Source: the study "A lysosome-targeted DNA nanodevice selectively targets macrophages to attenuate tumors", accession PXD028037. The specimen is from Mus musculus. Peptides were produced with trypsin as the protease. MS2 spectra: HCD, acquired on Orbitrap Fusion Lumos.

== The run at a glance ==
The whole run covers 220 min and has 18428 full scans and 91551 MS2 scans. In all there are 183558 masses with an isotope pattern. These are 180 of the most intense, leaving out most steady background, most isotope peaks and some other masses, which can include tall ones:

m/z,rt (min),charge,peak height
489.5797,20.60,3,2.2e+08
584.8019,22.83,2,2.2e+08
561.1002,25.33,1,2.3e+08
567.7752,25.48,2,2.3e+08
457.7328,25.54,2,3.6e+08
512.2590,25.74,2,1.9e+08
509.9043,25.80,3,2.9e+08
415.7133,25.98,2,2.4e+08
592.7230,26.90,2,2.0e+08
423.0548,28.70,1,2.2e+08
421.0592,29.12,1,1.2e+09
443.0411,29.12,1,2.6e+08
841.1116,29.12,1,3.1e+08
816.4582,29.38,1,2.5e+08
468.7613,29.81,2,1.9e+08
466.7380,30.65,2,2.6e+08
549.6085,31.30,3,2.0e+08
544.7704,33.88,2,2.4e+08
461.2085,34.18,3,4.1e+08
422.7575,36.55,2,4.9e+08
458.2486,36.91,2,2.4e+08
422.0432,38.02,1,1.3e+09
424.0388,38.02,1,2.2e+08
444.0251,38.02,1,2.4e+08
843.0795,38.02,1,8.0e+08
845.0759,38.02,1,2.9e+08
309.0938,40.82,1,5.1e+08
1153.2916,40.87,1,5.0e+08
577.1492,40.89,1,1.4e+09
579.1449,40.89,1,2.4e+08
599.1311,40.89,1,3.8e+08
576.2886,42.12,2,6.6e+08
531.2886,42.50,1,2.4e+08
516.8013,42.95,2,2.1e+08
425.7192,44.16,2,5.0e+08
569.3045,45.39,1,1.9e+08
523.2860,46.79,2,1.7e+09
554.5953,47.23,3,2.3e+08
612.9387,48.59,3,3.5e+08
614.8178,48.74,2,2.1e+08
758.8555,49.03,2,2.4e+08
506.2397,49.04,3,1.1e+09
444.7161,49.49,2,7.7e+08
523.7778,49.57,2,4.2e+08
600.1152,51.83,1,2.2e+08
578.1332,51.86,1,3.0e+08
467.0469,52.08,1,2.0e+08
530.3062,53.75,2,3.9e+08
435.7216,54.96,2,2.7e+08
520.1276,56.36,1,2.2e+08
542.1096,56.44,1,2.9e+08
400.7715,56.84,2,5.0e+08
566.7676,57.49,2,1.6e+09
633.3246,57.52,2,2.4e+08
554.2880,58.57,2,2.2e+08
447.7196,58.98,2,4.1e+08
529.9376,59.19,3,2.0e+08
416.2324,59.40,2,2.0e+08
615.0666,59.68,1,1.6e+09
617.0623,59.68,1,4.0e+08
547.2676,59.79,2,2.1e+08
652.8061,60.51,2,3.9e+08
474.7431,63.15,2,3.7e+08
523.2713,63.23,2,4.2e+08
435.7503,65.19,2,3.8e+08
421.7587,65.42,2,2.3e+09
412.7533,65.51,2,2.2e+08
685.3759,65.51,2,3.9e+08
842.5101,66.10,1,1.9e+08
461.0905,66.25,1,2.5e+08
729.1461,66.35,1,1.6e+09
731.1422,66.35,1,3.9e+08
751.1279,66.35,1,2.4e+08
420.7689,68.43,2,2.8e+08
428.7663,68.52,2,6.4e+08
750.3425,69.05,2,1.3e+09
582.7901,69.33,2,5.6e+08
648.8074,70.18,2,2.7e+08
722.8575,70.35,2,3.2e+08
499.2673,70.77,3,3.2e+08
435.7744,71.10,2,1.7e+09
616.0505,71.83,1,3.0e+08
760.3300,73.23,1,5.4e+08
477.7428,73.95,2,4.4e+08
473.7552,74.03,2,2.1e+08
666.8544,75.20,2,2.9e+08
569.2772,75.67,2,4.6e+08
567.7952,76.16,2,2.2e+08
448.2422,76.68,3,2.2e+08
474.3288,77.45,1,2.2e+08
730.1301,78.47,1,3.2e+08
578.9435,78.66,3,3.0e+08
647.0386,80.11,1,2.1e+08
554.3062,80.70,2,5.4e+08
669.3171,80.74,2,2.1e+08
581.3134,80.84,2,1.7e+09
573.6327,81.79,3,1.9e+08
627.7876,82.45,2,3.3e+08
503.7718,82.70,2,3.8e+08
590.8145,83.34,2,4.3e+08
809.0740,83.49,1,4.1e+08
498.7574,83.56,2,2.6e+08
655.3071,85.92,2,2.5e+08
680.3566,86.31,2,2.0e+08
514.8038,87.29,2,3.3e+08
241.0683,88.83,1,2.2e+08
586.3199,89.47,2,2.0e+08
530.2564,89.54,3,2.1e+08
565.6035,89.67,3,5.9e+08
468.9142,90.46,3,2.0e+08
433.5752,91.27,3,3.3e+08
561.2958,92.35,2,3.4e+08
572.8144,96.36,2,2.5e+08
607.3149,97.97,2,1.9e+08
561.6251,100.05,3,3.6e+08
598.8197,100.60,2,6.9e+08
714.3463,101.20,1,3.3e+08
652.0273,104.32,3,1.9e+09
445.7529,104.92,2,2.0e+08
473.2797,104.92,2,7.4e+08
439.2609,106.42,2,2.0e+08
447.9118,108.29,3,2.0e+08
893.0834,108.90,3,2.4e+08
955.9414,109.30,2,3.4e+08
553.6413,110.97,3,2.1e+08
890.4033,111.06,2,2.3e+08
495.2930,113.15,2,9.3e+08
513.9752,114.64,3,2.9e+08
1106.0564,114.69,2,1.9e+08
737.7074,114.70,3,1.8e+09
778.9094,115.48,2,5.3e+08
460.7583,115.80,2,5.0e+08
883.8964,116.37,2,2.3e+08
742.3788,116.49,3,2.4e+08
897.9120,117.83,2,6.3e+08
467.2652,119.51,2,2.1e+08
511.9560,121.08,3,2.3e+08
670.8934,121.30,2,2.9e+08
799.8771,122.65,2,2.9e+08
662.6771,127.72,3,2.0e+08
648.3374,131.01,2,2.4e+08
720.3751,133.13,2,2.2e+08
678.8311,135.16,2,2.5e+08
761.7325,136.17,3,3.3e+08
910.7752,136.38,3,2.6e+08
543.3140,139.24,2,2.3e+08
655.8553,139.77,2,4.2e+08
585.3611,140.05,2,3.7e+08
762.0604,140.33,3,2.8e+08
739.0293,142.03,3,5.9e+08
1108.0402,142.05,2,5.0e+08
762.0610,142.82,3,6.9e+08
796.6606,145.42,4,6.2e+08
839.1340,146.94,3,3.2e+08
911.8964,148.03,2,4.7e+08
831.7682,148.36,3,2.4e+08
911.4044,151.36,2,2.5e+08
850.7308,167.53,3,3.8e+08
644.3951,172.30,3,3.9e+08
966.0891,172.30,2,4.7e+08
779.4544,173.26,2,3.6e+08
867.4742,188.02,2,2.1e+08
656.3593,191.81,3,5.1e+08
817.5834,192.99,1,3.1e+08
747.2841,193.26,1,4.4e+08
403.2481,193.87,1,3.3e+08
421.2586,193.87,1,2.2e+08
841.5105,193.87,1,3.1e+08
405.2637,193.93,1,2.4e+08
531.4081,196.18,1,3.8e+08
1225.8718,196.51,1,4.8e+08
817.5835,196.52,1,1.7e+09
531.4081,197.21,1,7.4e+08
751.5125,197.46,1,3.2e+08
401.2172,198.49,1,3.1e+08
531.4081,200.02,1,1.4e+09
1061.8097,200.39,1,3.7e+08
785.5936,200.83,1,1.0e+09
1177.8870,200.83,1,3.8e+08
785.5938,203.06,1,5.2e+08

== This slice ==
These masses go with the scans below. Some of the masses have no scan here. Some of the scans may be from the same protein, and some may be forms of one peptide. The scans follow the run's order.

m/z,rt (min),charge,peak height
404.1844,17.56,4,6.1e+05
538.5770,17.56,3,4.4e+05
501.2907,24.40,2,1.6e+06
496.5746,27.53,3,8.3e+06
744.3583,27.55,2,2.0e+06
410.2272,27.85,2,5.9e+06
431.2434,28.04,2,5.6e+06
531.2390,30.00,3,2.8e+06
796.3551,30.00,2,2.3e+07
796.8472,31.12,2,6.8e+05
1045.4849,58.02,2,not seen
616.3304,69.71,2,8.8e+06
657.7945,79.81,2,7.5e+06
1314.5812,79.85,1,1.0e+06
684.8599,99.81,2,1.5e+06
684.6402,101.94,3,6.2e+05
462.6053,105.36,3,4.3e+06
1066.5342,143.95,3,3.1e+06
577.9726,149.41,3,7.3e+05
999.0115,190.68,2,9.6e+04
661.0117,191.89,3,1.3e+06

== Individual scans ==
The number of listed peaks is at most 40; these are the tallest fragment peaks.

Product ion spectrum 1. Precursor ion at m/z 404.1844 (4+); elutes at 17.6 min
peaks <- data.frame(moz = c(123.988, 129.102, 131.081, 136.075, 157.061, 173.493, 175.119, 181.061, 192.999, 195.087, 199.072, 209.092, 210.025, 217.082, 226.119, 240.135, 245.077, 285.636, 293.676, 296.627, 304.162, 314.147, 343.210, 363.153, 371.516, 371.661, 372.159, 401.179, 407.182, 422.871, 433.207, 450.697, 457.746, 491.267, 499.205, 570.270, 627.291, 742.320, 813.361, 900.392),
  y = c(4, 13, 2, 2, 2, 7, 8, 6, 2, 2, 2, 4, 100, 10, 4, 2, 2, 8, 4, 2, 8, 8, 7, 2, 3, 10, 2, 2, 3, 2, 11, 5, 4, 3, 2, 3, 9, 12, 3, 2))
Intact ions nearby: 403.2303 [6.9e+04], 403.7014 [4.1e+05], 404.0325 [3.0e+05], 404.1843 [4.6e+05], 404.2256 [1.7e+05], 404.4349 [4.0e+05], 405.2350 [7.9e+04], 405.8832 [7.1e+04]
Peak annotations:
175.12 → y1
217.08 → a2
245.08 → b2
285.64 → y4++
304.16 → y2
314.15 → y5++
363.15 → y6-NH3++
371.66 → y6++
407.18 → y7++
433.21 → y3
450.70 → y8++
499.21 → y9-NH3++
570.27 → y4
627.29 → y5
742.32 → y6
813.36 → y7
900.39 → y8
First choice: DENKLNSAN(+0.98)GHEER (99%)
From: RNA-binding protein 39 (Rbm39, Q8VH51)

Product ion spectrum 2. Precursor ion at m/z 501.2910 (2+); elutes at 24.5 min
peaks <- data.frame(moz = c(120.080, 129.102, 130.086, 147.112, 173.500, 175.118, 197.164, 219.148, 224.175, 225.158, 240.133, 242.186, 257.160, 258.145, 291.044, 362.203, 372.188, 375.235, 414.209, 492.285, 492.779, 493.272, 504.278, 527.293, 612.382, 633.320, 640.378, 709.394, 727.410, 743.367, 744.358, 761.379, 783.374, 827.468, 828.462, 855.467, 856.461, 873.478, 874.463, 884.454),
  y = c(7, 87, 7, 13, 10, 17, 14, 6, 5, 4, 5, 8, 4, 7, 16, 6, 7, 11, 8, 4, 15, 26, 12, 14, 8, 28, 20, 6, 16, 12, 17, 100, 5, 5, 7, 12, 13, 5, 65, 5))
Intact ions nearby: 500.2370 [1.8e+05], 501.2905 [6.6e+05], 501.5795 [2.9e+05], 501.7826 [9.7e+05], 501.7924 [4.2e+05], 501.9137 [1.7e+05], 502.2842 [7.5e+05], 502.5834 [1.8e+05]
Peak annotations:
129.10 → y1-H2O
130.09 → y1-NH3
147.11 → y1
257.16 → y2-H2O
258.15 → y2-NH3
362.20 → y3
414.21 → b3
492.29 → parent-H2O++
492.78 → parent-NH3++
527.29 → b4
612.38 → a5
640.38 → b5
709.39 → b6-H2O
727.41 → b6
827.47 → y7-H2O
855.47 → b7
First choice: RQELLSQK (99%)
From: Intersectin-2 (Itsn2, Q9Z0R6)
Further peaks fit a co-eluting peptide: KIQEESLR, charge 2, m/z 501.78; its peaks: y1 175.12, b2 242.19, y3 375.24, y4 504.28, y5 633.32, y6 761.38, y7 874.46

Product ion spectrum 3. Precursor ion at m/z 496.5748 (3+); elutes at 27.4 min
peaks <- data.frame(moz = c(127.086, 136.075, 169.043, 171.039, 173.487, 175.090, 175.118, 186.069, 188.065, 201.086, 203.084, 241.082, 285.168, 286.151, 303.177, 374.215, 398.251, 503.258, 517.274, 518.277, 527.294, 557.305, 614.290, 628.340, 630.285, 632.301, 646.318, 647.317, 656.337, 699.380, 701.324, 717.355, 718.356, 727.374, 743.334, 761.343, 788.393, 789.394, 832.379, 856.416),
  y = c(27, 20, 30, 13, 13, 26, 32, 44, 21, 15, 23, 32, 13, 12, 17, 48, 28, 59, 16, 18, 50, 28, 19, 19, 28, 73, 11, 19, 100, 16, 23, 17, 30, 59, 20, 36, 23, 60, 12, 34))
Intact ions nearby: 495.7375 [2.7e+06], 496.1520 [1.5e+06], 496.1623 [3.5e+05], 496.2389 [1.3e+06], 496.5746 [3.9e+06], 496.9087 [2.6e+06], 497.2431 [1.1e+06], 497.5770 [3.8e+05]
Peak annotations:
175.12 → y1
201.09 → EA internal
285.17 → b2
286.15 → y2-NH3
303.18 → y2
374.22 → y3
398.25 → b3
503.26 → y4
527.29 → b4
614.29 → y5-H2O
628.34 → a5
632.30 → y5
656.34 → b5
699.38 → a6
727.37 → b6
743.33 → y6-H2O
761.34 → y6
832.38 → y7
856.42 → b7
First choice: RQLEEAEEEAQR (99%)
From: Myosin-9 (Myh9, Q8VDD5)
Further peaks fit a co-eluting peptide: AMAAEAEAAR, charge 2, m/z 495.74; its peaks: b2 203.08, y5 517.27, y6 646.32, y7 717.36, y8 788.39

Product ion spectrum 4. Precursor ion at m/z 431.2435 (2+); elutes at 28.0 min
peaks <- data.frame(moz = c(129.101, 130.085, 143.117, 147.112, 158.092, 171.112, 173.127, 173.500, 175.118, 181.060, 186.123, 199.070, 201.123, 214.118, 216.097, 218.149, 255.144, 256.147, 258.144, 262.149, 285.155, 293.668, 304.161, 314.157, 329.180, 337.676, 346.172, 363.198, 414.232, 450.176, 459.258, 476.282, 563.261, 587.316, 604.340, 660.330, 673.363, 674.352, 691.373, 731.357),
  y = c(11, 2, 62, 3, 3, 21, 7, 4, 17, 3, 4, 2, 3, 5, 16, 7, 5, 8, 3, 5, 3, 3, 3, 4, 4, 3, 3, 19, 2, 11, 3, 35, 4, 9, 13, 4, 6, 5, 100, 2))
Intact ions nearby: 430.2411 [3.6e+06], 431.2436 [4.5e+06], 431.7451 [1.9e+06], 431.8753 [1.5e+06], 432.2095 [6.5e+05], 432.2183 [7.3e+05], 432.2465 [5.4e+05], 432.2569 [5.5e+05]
Peak annotations:
143.12 → a2
158.09 → y1-NH3
171.11 → b2
175.12 → y1
216.10 → SQ internal
258.14 → b3
262.15 → y2
293.67 → y5-H2O++
329.18 → SQL internal
337.68 → y6-NH3++
346.17 → y3-NH3
363.20 → y3
459.26 → y4-NH3
476.28 → y4
587.32 → y5-NH3
604.34 → y5
673.36 → y6-H2O
674.35 → y6-NH3
691.37 → y6
First choice: AVSQLTSR (99%)
From: Transmembrane protein 106A (Tmem106a, Q8VC04)

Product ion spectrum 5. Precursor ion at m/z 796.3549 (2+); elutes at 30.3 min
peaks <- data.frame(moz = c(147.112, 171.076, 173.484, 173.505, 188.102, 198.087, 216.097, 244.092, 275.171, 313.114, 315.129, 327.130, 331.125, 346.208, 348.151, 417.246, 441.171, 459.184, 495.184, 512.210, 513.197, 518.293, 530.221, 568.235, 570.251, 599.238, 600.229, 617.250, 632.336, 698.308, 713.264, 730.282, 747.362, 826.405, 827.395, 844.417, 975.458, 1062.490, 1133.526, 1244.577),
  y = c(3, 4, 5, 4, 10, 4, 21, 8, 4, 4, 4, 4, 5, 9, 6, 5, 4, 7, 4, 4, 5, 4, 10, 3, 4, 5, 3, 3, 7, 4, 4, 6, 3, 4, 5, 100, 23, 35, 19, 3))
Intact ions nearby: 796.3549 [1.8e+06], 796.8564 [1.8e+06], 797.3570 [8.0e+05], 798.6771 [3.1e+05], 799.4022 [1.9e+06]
Peak annotations:
147.11 → y1
188.10 → a2
198.09 → b2-H2O
216.10 → b2
244.09 → DQ internal
275.17 → y2
313.11 → b3-H2O
315.13 → DQA internal
327.13 → PDN internal
331.13 → b3
346.21 → y3
417.25 → y4
441.17 → b4-H2O
459.18 → b4
512.21 → b5-H2O
513.20 → b5-NH3
518.29 → y5
530.22 → b5
570.25 → PDNTAA internal
599.24 → b6-H2O
600.23 → b6-NH3
617.25 → b6
632.34 → y6
730.28 → b7-H2O
747.36 → y7
826.41 → y8-H2O
827.40 → y8-NH3
844.42 → y8
975.46 → y9
1062.49 → y10
1133.53 → y11
First choice: NTDQASMPDNTAAQK (99%)
From: Myosin-9 (Myh9, Q8VDD5) (or a close relative)

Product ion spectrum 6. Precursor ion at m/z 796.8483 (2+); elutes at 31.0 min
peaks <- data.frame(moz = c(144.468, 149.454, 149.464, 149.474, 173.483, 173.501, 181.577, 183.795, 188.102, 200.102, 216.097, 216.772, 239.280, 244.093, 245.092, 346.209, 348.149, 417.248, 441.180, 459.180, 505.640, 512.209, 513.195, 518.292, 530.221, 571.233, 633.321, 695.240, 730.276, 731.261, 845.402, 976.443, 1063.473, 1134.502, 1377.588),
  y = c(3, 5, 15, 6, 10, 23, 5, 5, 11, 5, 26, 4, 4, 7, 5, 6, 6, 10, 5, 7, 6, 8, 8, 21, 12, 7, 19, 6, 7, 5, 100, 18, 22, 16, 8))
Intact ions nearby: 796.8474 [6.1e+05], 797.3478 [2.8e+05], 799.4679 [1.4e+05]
Relative to scan 5, the neutral mass is about 0.99 Da heavier. Recurring here: that scan's b2, b4, b5, y3, y4 and y5. Moved by the same mass: scan 5's y6 to 633.32, y8 to 845.40, y9 to 976.44, y10 to 1063.47, y11 to 1134.50.
Peak annotations:
188.10 → a2
200.10 → QA internal
216.10 → b2
244.09 → DQ internal
346.21 → y3
417.25 → y4
441.18 → b4-H2O
459.18 → b4
512.21 → b5-H2O
513.20 → b5-NH3
518.29 → y5
530.22 → b5
571.23 → PDN(+0.98)TAA internal
633.32 → y6
730.28 → b7-H2O
731.26 → b7-NH3
845.40 → y8
976.44 → y9
1063.47 → y10
1134.50 → y11
1377.59 → y13
First choice: NTDQASMPDN(+0.98)TAAQK (99%)
From: Myosin-9 (Myh9, Q8VDD5) (or a close relative)

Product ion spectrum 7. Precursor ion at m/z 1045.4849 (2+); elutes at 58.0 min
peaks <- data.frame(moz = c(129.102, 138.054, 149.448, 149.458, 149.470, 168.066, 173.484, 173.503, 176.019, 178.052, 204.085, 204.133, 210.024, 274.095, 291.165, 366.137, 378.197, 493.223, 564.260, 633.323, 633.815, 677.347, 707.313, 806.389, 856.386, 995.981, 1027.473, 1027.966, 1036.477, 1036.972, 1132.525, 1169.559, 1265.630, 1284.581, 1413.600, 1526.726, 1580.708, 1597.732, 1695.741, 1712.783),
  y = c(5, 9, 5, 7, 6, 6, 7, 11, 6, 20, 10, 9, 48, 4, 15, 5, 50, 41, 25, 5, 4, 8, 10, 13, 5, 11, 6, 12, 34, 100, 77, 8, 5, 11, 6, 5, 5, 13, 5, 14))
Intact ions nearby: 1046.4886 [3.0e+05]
Peak annotations:
129.10 → y1-H2O
204.13 → y2
291.17 → y3
378.20 → y4
493.22 → y5
564.26 → y6
677.35 → y7
707.31 → b12++
806.39 → y8
856.39 → b7
1036.48 → parent-H2O++
1036.97 → parent-NH3++
1169.56 → b10
1284.58 → b11
1413.60 → b12
1526.73 → b13
1580.71 → b14-NH3
1597.73 → b14
1695.74 → b15-NH3
1712.78 → b15
First choice: QAQQERDELADEIAN(+0.98)SSGK (99%)
From: Myosin-9 (Myh9, Q8VDD5)

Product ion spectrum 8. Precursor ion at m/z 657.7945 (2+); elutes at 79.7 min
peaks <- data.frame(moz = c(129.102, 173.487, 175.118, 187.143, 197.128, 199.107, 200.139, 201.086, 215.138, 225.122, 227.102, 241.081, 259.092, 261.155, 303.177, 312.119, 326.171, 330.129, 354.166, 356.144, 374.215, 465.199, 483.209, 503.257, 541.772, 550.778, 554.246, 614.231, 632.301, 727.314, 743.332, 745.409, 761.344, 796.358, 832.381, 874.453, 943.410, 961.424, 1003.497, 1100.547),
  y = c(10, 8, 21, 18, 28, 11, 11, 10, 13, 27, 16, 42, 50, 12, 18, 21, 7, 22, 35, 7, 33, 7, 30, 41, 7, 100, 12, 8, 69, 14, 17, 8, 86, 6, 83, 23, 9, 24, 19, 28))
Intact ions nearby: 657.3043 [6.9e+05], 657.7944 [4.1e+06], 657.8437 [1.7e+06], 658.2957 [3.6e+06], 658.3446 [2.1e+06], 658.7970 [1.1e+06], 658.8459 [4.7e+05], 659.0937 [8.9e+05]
Compared with scan 3, this peptide measures about 173.13 Da lighter. The peaks in common include scan 3's y1, y2, y3, y4, y5, y6 and y7. Moved by the same mass: that scan's b3 to 225.12 (b2 here), b4 to 354.17 (b3 here), b5 to 483.21 (b4 here), b6 to 554.25 (b5 here).
Peak annotations:
175.12 → y1
197.13 → a2
201.09 → EA internal
225.12 → b2
241.08 → EE-H2O internal
259.09 → EE internal
303.18 → y2
312.12 → EEA-H2O internal
326.17 → a3
330.13 → EEA internal
354.17 → b3
374.22 → y3
465.20 → b4-H2O
483.21 → b4
503.26 → y4
554.25 → b5
632.30 → y5
743.33 → y6-H2O
761.34 → y6
832.38 → y7
943.41 → y8-H2O
961.42 → y8
First choice: (-17.03)-QLEEAEEEAQR (99%)
From: Myosin-9 (Myh9, Q8VDD5)
Further peaks fit a co-eluting peptide: LTPEEEEILNK, charge 2, m/z 657.84; its peaks: b2 215.14, y2 261.16, y6 745.41, y7 874.45, y8 1003.50, y9 1100.55

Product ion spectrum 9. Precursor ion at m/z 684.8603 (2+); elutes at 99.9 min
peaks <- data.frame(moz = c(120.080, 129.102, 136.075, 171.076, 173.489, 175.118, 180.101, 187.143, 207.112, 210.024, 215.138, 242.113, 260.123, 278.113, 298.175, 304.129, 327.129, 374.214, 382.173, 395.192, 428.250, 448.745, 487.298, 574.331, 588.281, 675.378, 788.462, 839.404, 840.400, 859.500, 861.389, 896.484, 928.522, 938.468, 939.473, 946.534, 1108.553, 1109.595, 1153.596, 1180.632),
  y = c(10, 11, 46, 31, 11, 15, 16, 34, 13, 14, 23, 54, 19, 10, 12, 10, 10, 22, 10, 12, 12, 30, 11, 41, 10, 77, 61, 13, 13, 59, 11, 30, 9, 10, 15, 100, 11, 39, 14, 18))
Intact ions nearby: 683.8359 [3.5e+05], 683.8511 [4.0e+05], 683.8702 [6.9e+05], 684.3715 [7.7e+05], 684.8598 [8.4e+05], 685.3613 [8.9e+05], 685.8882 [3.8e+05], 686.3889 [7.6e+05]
Peak annotations:
136.08 → Y immonium
171.08 → b2-H2O
175.12 → y1
187.14 → LT-CO internal
215.14 → LT internal
242.11 → b3-H2O
260.12 → b3
374.21 → y3
487.30 → y4
574.33 → y5
675.38 → y6
788.46 → y7
859.50 → y8
928.52 → y9-H2O
946.53 → y9
1109.60 → y10
1180.63 → y11
First choice: STAYSALTSIAQR (99%)
From: Cytosolic Fe-S cluster assembly factor NUBP2 (Nubp2, Q9R061)

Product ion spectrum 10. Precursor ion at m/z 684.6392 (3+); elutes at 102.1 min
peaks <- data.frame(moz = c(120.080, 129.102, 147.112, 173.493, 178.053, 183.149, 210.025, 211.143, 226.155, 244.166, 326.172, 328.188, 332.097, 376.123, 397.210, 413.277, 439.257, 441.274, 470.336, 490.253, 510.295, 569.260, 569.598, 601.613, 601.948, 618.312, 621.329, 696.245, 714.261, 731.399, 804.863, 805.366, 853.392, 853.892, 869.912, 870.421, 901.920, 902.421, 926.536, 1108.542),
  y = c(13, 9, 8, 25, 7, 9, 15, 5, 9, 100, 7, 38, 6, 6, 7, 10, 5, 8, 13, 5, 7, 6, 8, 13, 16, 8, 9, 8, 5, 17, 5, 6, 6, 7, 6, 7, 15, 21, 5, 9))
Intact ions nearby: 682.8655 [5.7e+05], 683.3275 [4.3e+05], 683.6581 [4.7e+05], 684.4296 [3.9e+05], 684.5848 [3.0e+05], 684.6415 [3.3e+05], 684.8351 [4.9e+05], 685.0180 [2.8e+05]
Peak annotations:
120.08 → F immonium
129.10 → y1-H2O
147.11 → y1
490.25 → y4
618.31 → y5
696.25 → b6-H2O
714.26 → b6
731.40 → y6
First choice: NHDEMSFSSGDIIQVDEK isolated at M+1 (90%)
From: Intersectin-2 (Itsn2, Q9Z0R6)

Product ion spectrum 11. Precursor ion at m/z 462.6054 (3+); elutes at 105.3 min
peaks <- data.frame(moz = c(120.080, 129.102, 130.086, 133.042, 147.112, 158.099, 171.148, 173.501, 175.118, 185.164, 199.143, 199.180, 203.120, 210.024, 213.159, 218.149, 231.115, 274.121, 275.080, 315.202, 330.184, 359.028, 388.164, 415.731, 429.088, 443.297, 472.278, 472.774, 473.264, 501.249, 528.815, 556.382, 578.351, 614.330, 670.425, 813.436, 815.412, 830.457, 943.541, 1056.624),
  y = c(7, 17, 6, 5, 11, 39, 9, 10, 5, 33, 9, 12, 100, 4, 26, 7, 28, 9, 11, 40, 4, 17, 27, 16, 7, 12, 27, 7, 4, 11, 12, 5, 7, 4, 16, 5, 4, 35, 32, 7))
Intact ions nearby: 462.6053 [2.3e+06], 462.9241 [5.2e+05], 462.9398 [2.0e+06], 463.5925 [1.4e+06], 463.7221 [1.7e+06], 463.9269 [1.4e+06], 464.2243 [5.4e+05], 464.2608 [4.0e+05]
Peak annotations:
129.10 → y1-H2O
130.09 → y1-NH3
133.04 → C(cam) immonium
147.11 → y1
171.15 → VV-CO internal
185.16 → VL-CO internal
199.14 → VV internal
203.12 → a2
213.16 → VL internal
218.15 → y2
231.12 → b2
274.12 → LC(+57.02) internal
275.08 → C(+57.02)N internal
315.20 → y3
330.18 → b3
388.16 → LC(+57.02)N internal
415.73 → y7++
443.30 → y4
472.28 → y8++
501.25 → LLC(+57.02)N internal
528.82 → y9++
556.38 → y5
578.35 → y10++
670.43 → y6
813.44 → y7-NH3
830.46 → y7
943.54 → y8
1056.62 → y9
First choice: MVVLLC(+57.02)NLKPAK (99%)
From: Aminoacyl tRNA synthase complex-interacting multifunctional protein 1 (Aimp1, P31230)

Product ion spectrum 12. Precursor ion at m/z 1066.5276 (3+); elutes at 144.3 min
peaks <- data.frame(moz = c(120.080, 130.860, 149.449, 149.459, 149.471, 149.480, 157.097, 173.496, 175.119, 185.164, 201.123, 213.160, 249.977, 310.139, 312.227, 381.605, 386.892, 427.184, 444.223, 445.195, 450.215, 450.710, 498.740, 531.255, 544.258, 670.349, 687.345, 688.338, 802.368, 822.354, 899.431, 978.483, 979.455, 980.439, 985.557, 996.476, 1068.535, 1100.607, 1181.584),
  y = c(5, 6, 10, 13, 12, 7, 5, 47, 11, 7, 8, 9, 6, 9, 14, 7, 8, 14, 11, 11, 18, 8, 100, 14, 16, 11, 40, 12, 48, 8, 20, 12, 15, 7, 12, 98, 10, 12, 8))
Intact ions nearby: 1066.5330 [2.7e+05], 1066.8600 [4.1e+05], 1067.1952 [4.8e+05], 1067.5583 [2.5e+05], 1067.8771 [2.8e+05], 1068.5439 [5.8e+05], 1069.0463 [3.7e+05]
Peak annotations:
157.10 → b2
175.12 → y1
185.16 → VL-CO internal
201.12 → LS internal
213.16 → VL internal
310.14 → PPN(+0.98) internal
444.22 → y4
450.22 → y9++
498.74 → y10++
687.35 → b7
802.37 → y8
899.43 → y9
979.46 → y10-NH3
996.48 → y10
First choice: GVLSQAMVMC(+57.02)ASSPEKVEILAPPN(+0.98)GSVPGDR (55%)
From: Aminoacyl tRNA synthase complex-interacting multifunctional protein 1 (Aimp1, P31230), if the peptide is right

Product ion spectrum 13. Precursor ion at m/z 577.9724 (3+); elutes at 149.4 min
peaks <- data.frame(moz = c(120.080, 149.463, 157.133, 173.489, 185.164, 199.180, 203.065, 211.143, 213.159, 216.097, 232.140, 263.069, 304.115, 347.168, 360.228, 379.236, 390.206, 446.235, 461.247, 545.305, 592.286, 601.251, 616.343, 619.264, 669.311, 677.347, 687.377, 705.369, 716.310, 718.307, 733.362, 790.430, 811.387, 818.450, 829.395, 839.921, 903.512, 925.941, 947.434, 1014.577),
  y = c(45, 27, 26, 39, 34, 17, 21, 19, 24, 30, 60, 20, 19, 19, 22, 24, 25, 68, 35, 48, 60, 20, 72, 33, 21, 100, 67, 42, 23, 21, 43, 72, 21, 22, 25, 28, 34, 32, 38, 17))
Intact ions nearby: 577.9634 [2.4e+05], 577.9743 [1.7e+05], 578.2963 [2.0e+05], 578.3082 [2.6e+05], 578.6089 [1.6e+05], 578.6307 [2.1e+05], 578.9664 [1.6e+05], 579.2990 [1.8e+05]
Peak annotations:
203.07 → b2
304.12 → b3
601.25 → b6-H2O
619.26 → b6
677.35 → y6
716.31 → b7
790.43 → y7
811.39 → b8-H2O
829.40 → b8
903.51 → y8
First choice: SDTSDIPLLLSQVESK (90%)
From: Protein FAM98B (Fam98b, Q80VD1)

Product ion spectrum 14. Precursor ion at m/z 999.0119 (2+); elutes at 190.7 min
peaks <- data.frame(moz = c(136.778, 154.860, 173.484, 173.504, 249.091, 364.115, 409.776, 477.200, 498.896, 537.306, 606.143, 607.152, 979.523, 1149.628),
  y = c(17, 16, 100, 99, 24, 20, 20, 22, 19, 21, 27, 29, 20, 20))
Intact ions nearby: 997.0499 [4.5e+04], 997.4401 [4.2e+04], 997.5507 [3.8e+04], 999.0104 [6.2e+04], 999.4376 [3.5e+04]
Peak annotations:
249.09 → b2
364.12 → b3
477.20 → b4
537.31 → y4
First choice: M(+15.99)TDLLEEGITVIENIYK (90%)
From: Syntaxin-binding protein 3 (Stxbp3, Q60770)

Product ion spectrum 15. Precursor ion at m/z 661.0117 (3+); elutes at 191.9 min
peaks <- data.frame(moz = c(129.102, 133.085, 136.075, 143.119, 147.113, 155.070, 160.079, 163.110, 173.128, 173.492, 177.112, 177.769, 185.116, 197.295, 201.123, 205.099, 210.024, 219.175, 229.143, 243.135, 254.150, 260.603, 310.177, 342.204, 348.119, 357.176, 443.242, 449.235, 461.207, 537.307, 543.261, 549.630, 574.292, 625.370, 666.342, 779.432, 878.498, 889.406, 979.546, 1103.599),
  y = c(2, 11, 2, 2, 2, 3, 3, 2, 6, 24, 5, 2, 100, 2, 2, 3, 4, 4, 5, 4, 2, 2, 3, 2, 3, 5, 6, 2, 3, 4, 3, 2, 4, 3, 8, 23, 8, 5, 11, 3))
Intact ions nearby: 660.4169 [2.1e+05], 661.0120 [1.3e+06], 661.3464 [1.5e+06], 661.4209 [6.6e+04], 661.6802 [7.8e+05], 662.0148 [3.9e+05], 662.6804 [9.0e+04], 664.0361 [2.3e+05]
Compared with scan 14, the neutral mass is about 16.00 Da lighter. Shared peaks include scan 14's y4. Moved by the same mass: that scan's b3 to 348.12, b4 to 461.21.
Peak annotations:
129.10 → y1-H2O
136.08 → Y immonium
147.11 → y1
205.10 → a2
310.18 → y2
342.20 → DLL internal
348.12 → b3
357.18 → IEN internal
461.21 → b4
537.31 → y4
574.29 → b5
666.34 → y5
779.43 → y6
878.50 → y7
889.41 → b8
979.55 → y8
First choice: MTDLLEEGITVIENIYK (99%)
From: Syntaxin-binding protein 3 (Stxbp3, Q60770)

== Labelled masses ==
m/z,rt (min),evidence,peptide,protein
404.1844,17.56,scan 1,DENKLNSAN(+0.98)GHEER,Rbm39
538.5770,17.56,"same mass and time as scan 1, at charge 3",DENKLNSAN(+0.98)GHEER,Rbm39
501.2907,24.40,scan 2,RQELLSQK,Itsn2
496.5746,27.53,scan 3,RQLEEAEEEAQR,Myh9
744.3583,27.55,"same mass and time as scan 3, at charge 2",RQLEEAEEEAQR,Myh9
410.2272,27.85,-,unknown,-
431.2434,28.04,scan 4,AVSQLTSR,Tmem106a
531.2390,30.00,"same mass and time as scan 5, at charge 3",NTDQASMPDNTAAQK,Myh9 (or a close relative)
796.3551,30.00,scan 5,NTDQASMPDNTAAQK,Myh9 (or a close relative)
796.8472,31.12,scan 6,NTDQASMPDN(+0.98)TAAQK,Myh9 (or a close relative)
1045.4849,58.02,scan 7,QAQQERDELADEIAN(+0.98)SSGK,Myh9
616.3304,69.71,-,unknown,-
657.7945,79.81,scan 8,(-17.03)-QLEEAEEEAQR,Myh9
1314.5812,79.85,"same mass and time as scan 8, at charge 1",(-17.03)-QLEEAEEEAQR,Myh9
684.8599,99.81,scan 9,STAYSALTSIAQR,Nubp2
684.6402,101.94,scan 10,NHDEMSFSSGDIIQVDEK isolated at M+1,Itsn2
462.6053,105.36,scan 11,MVVLLC(+57.02)NLKPAK,Aimp1
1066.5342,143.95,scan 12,GVLSQAMVMC(+57.02)ASSPEKVEILAPPN(+0.98)GSVPGDR (uncertain),"Aimp1, if the peptide is right"
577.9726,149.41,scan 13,SDTSDIPLLLSQVESK,Fam98b
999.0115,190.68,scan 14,M(+15.99)TDLLEEGITVIENIYK,Stxbp3
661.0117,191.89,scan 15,MTDLLEEGITVIENIYK,Stxbp3

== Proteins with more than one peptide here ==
- Scans 2 and 10: 2 peptides of Intersectin-2 (Itsn2, Q9Z0R6). These scans cover residues 468-475 and 733-750 of its 1659 residues.
- Scans 3, 5, 6, 7 and 8: 4 peptides of Myosin-9 (Myh9, Q8VDD5). These scans cover residues 359-373, 1698-1716 and 1877-1888 of its 1960 residues. 1 of the peptides could also come from a close relative.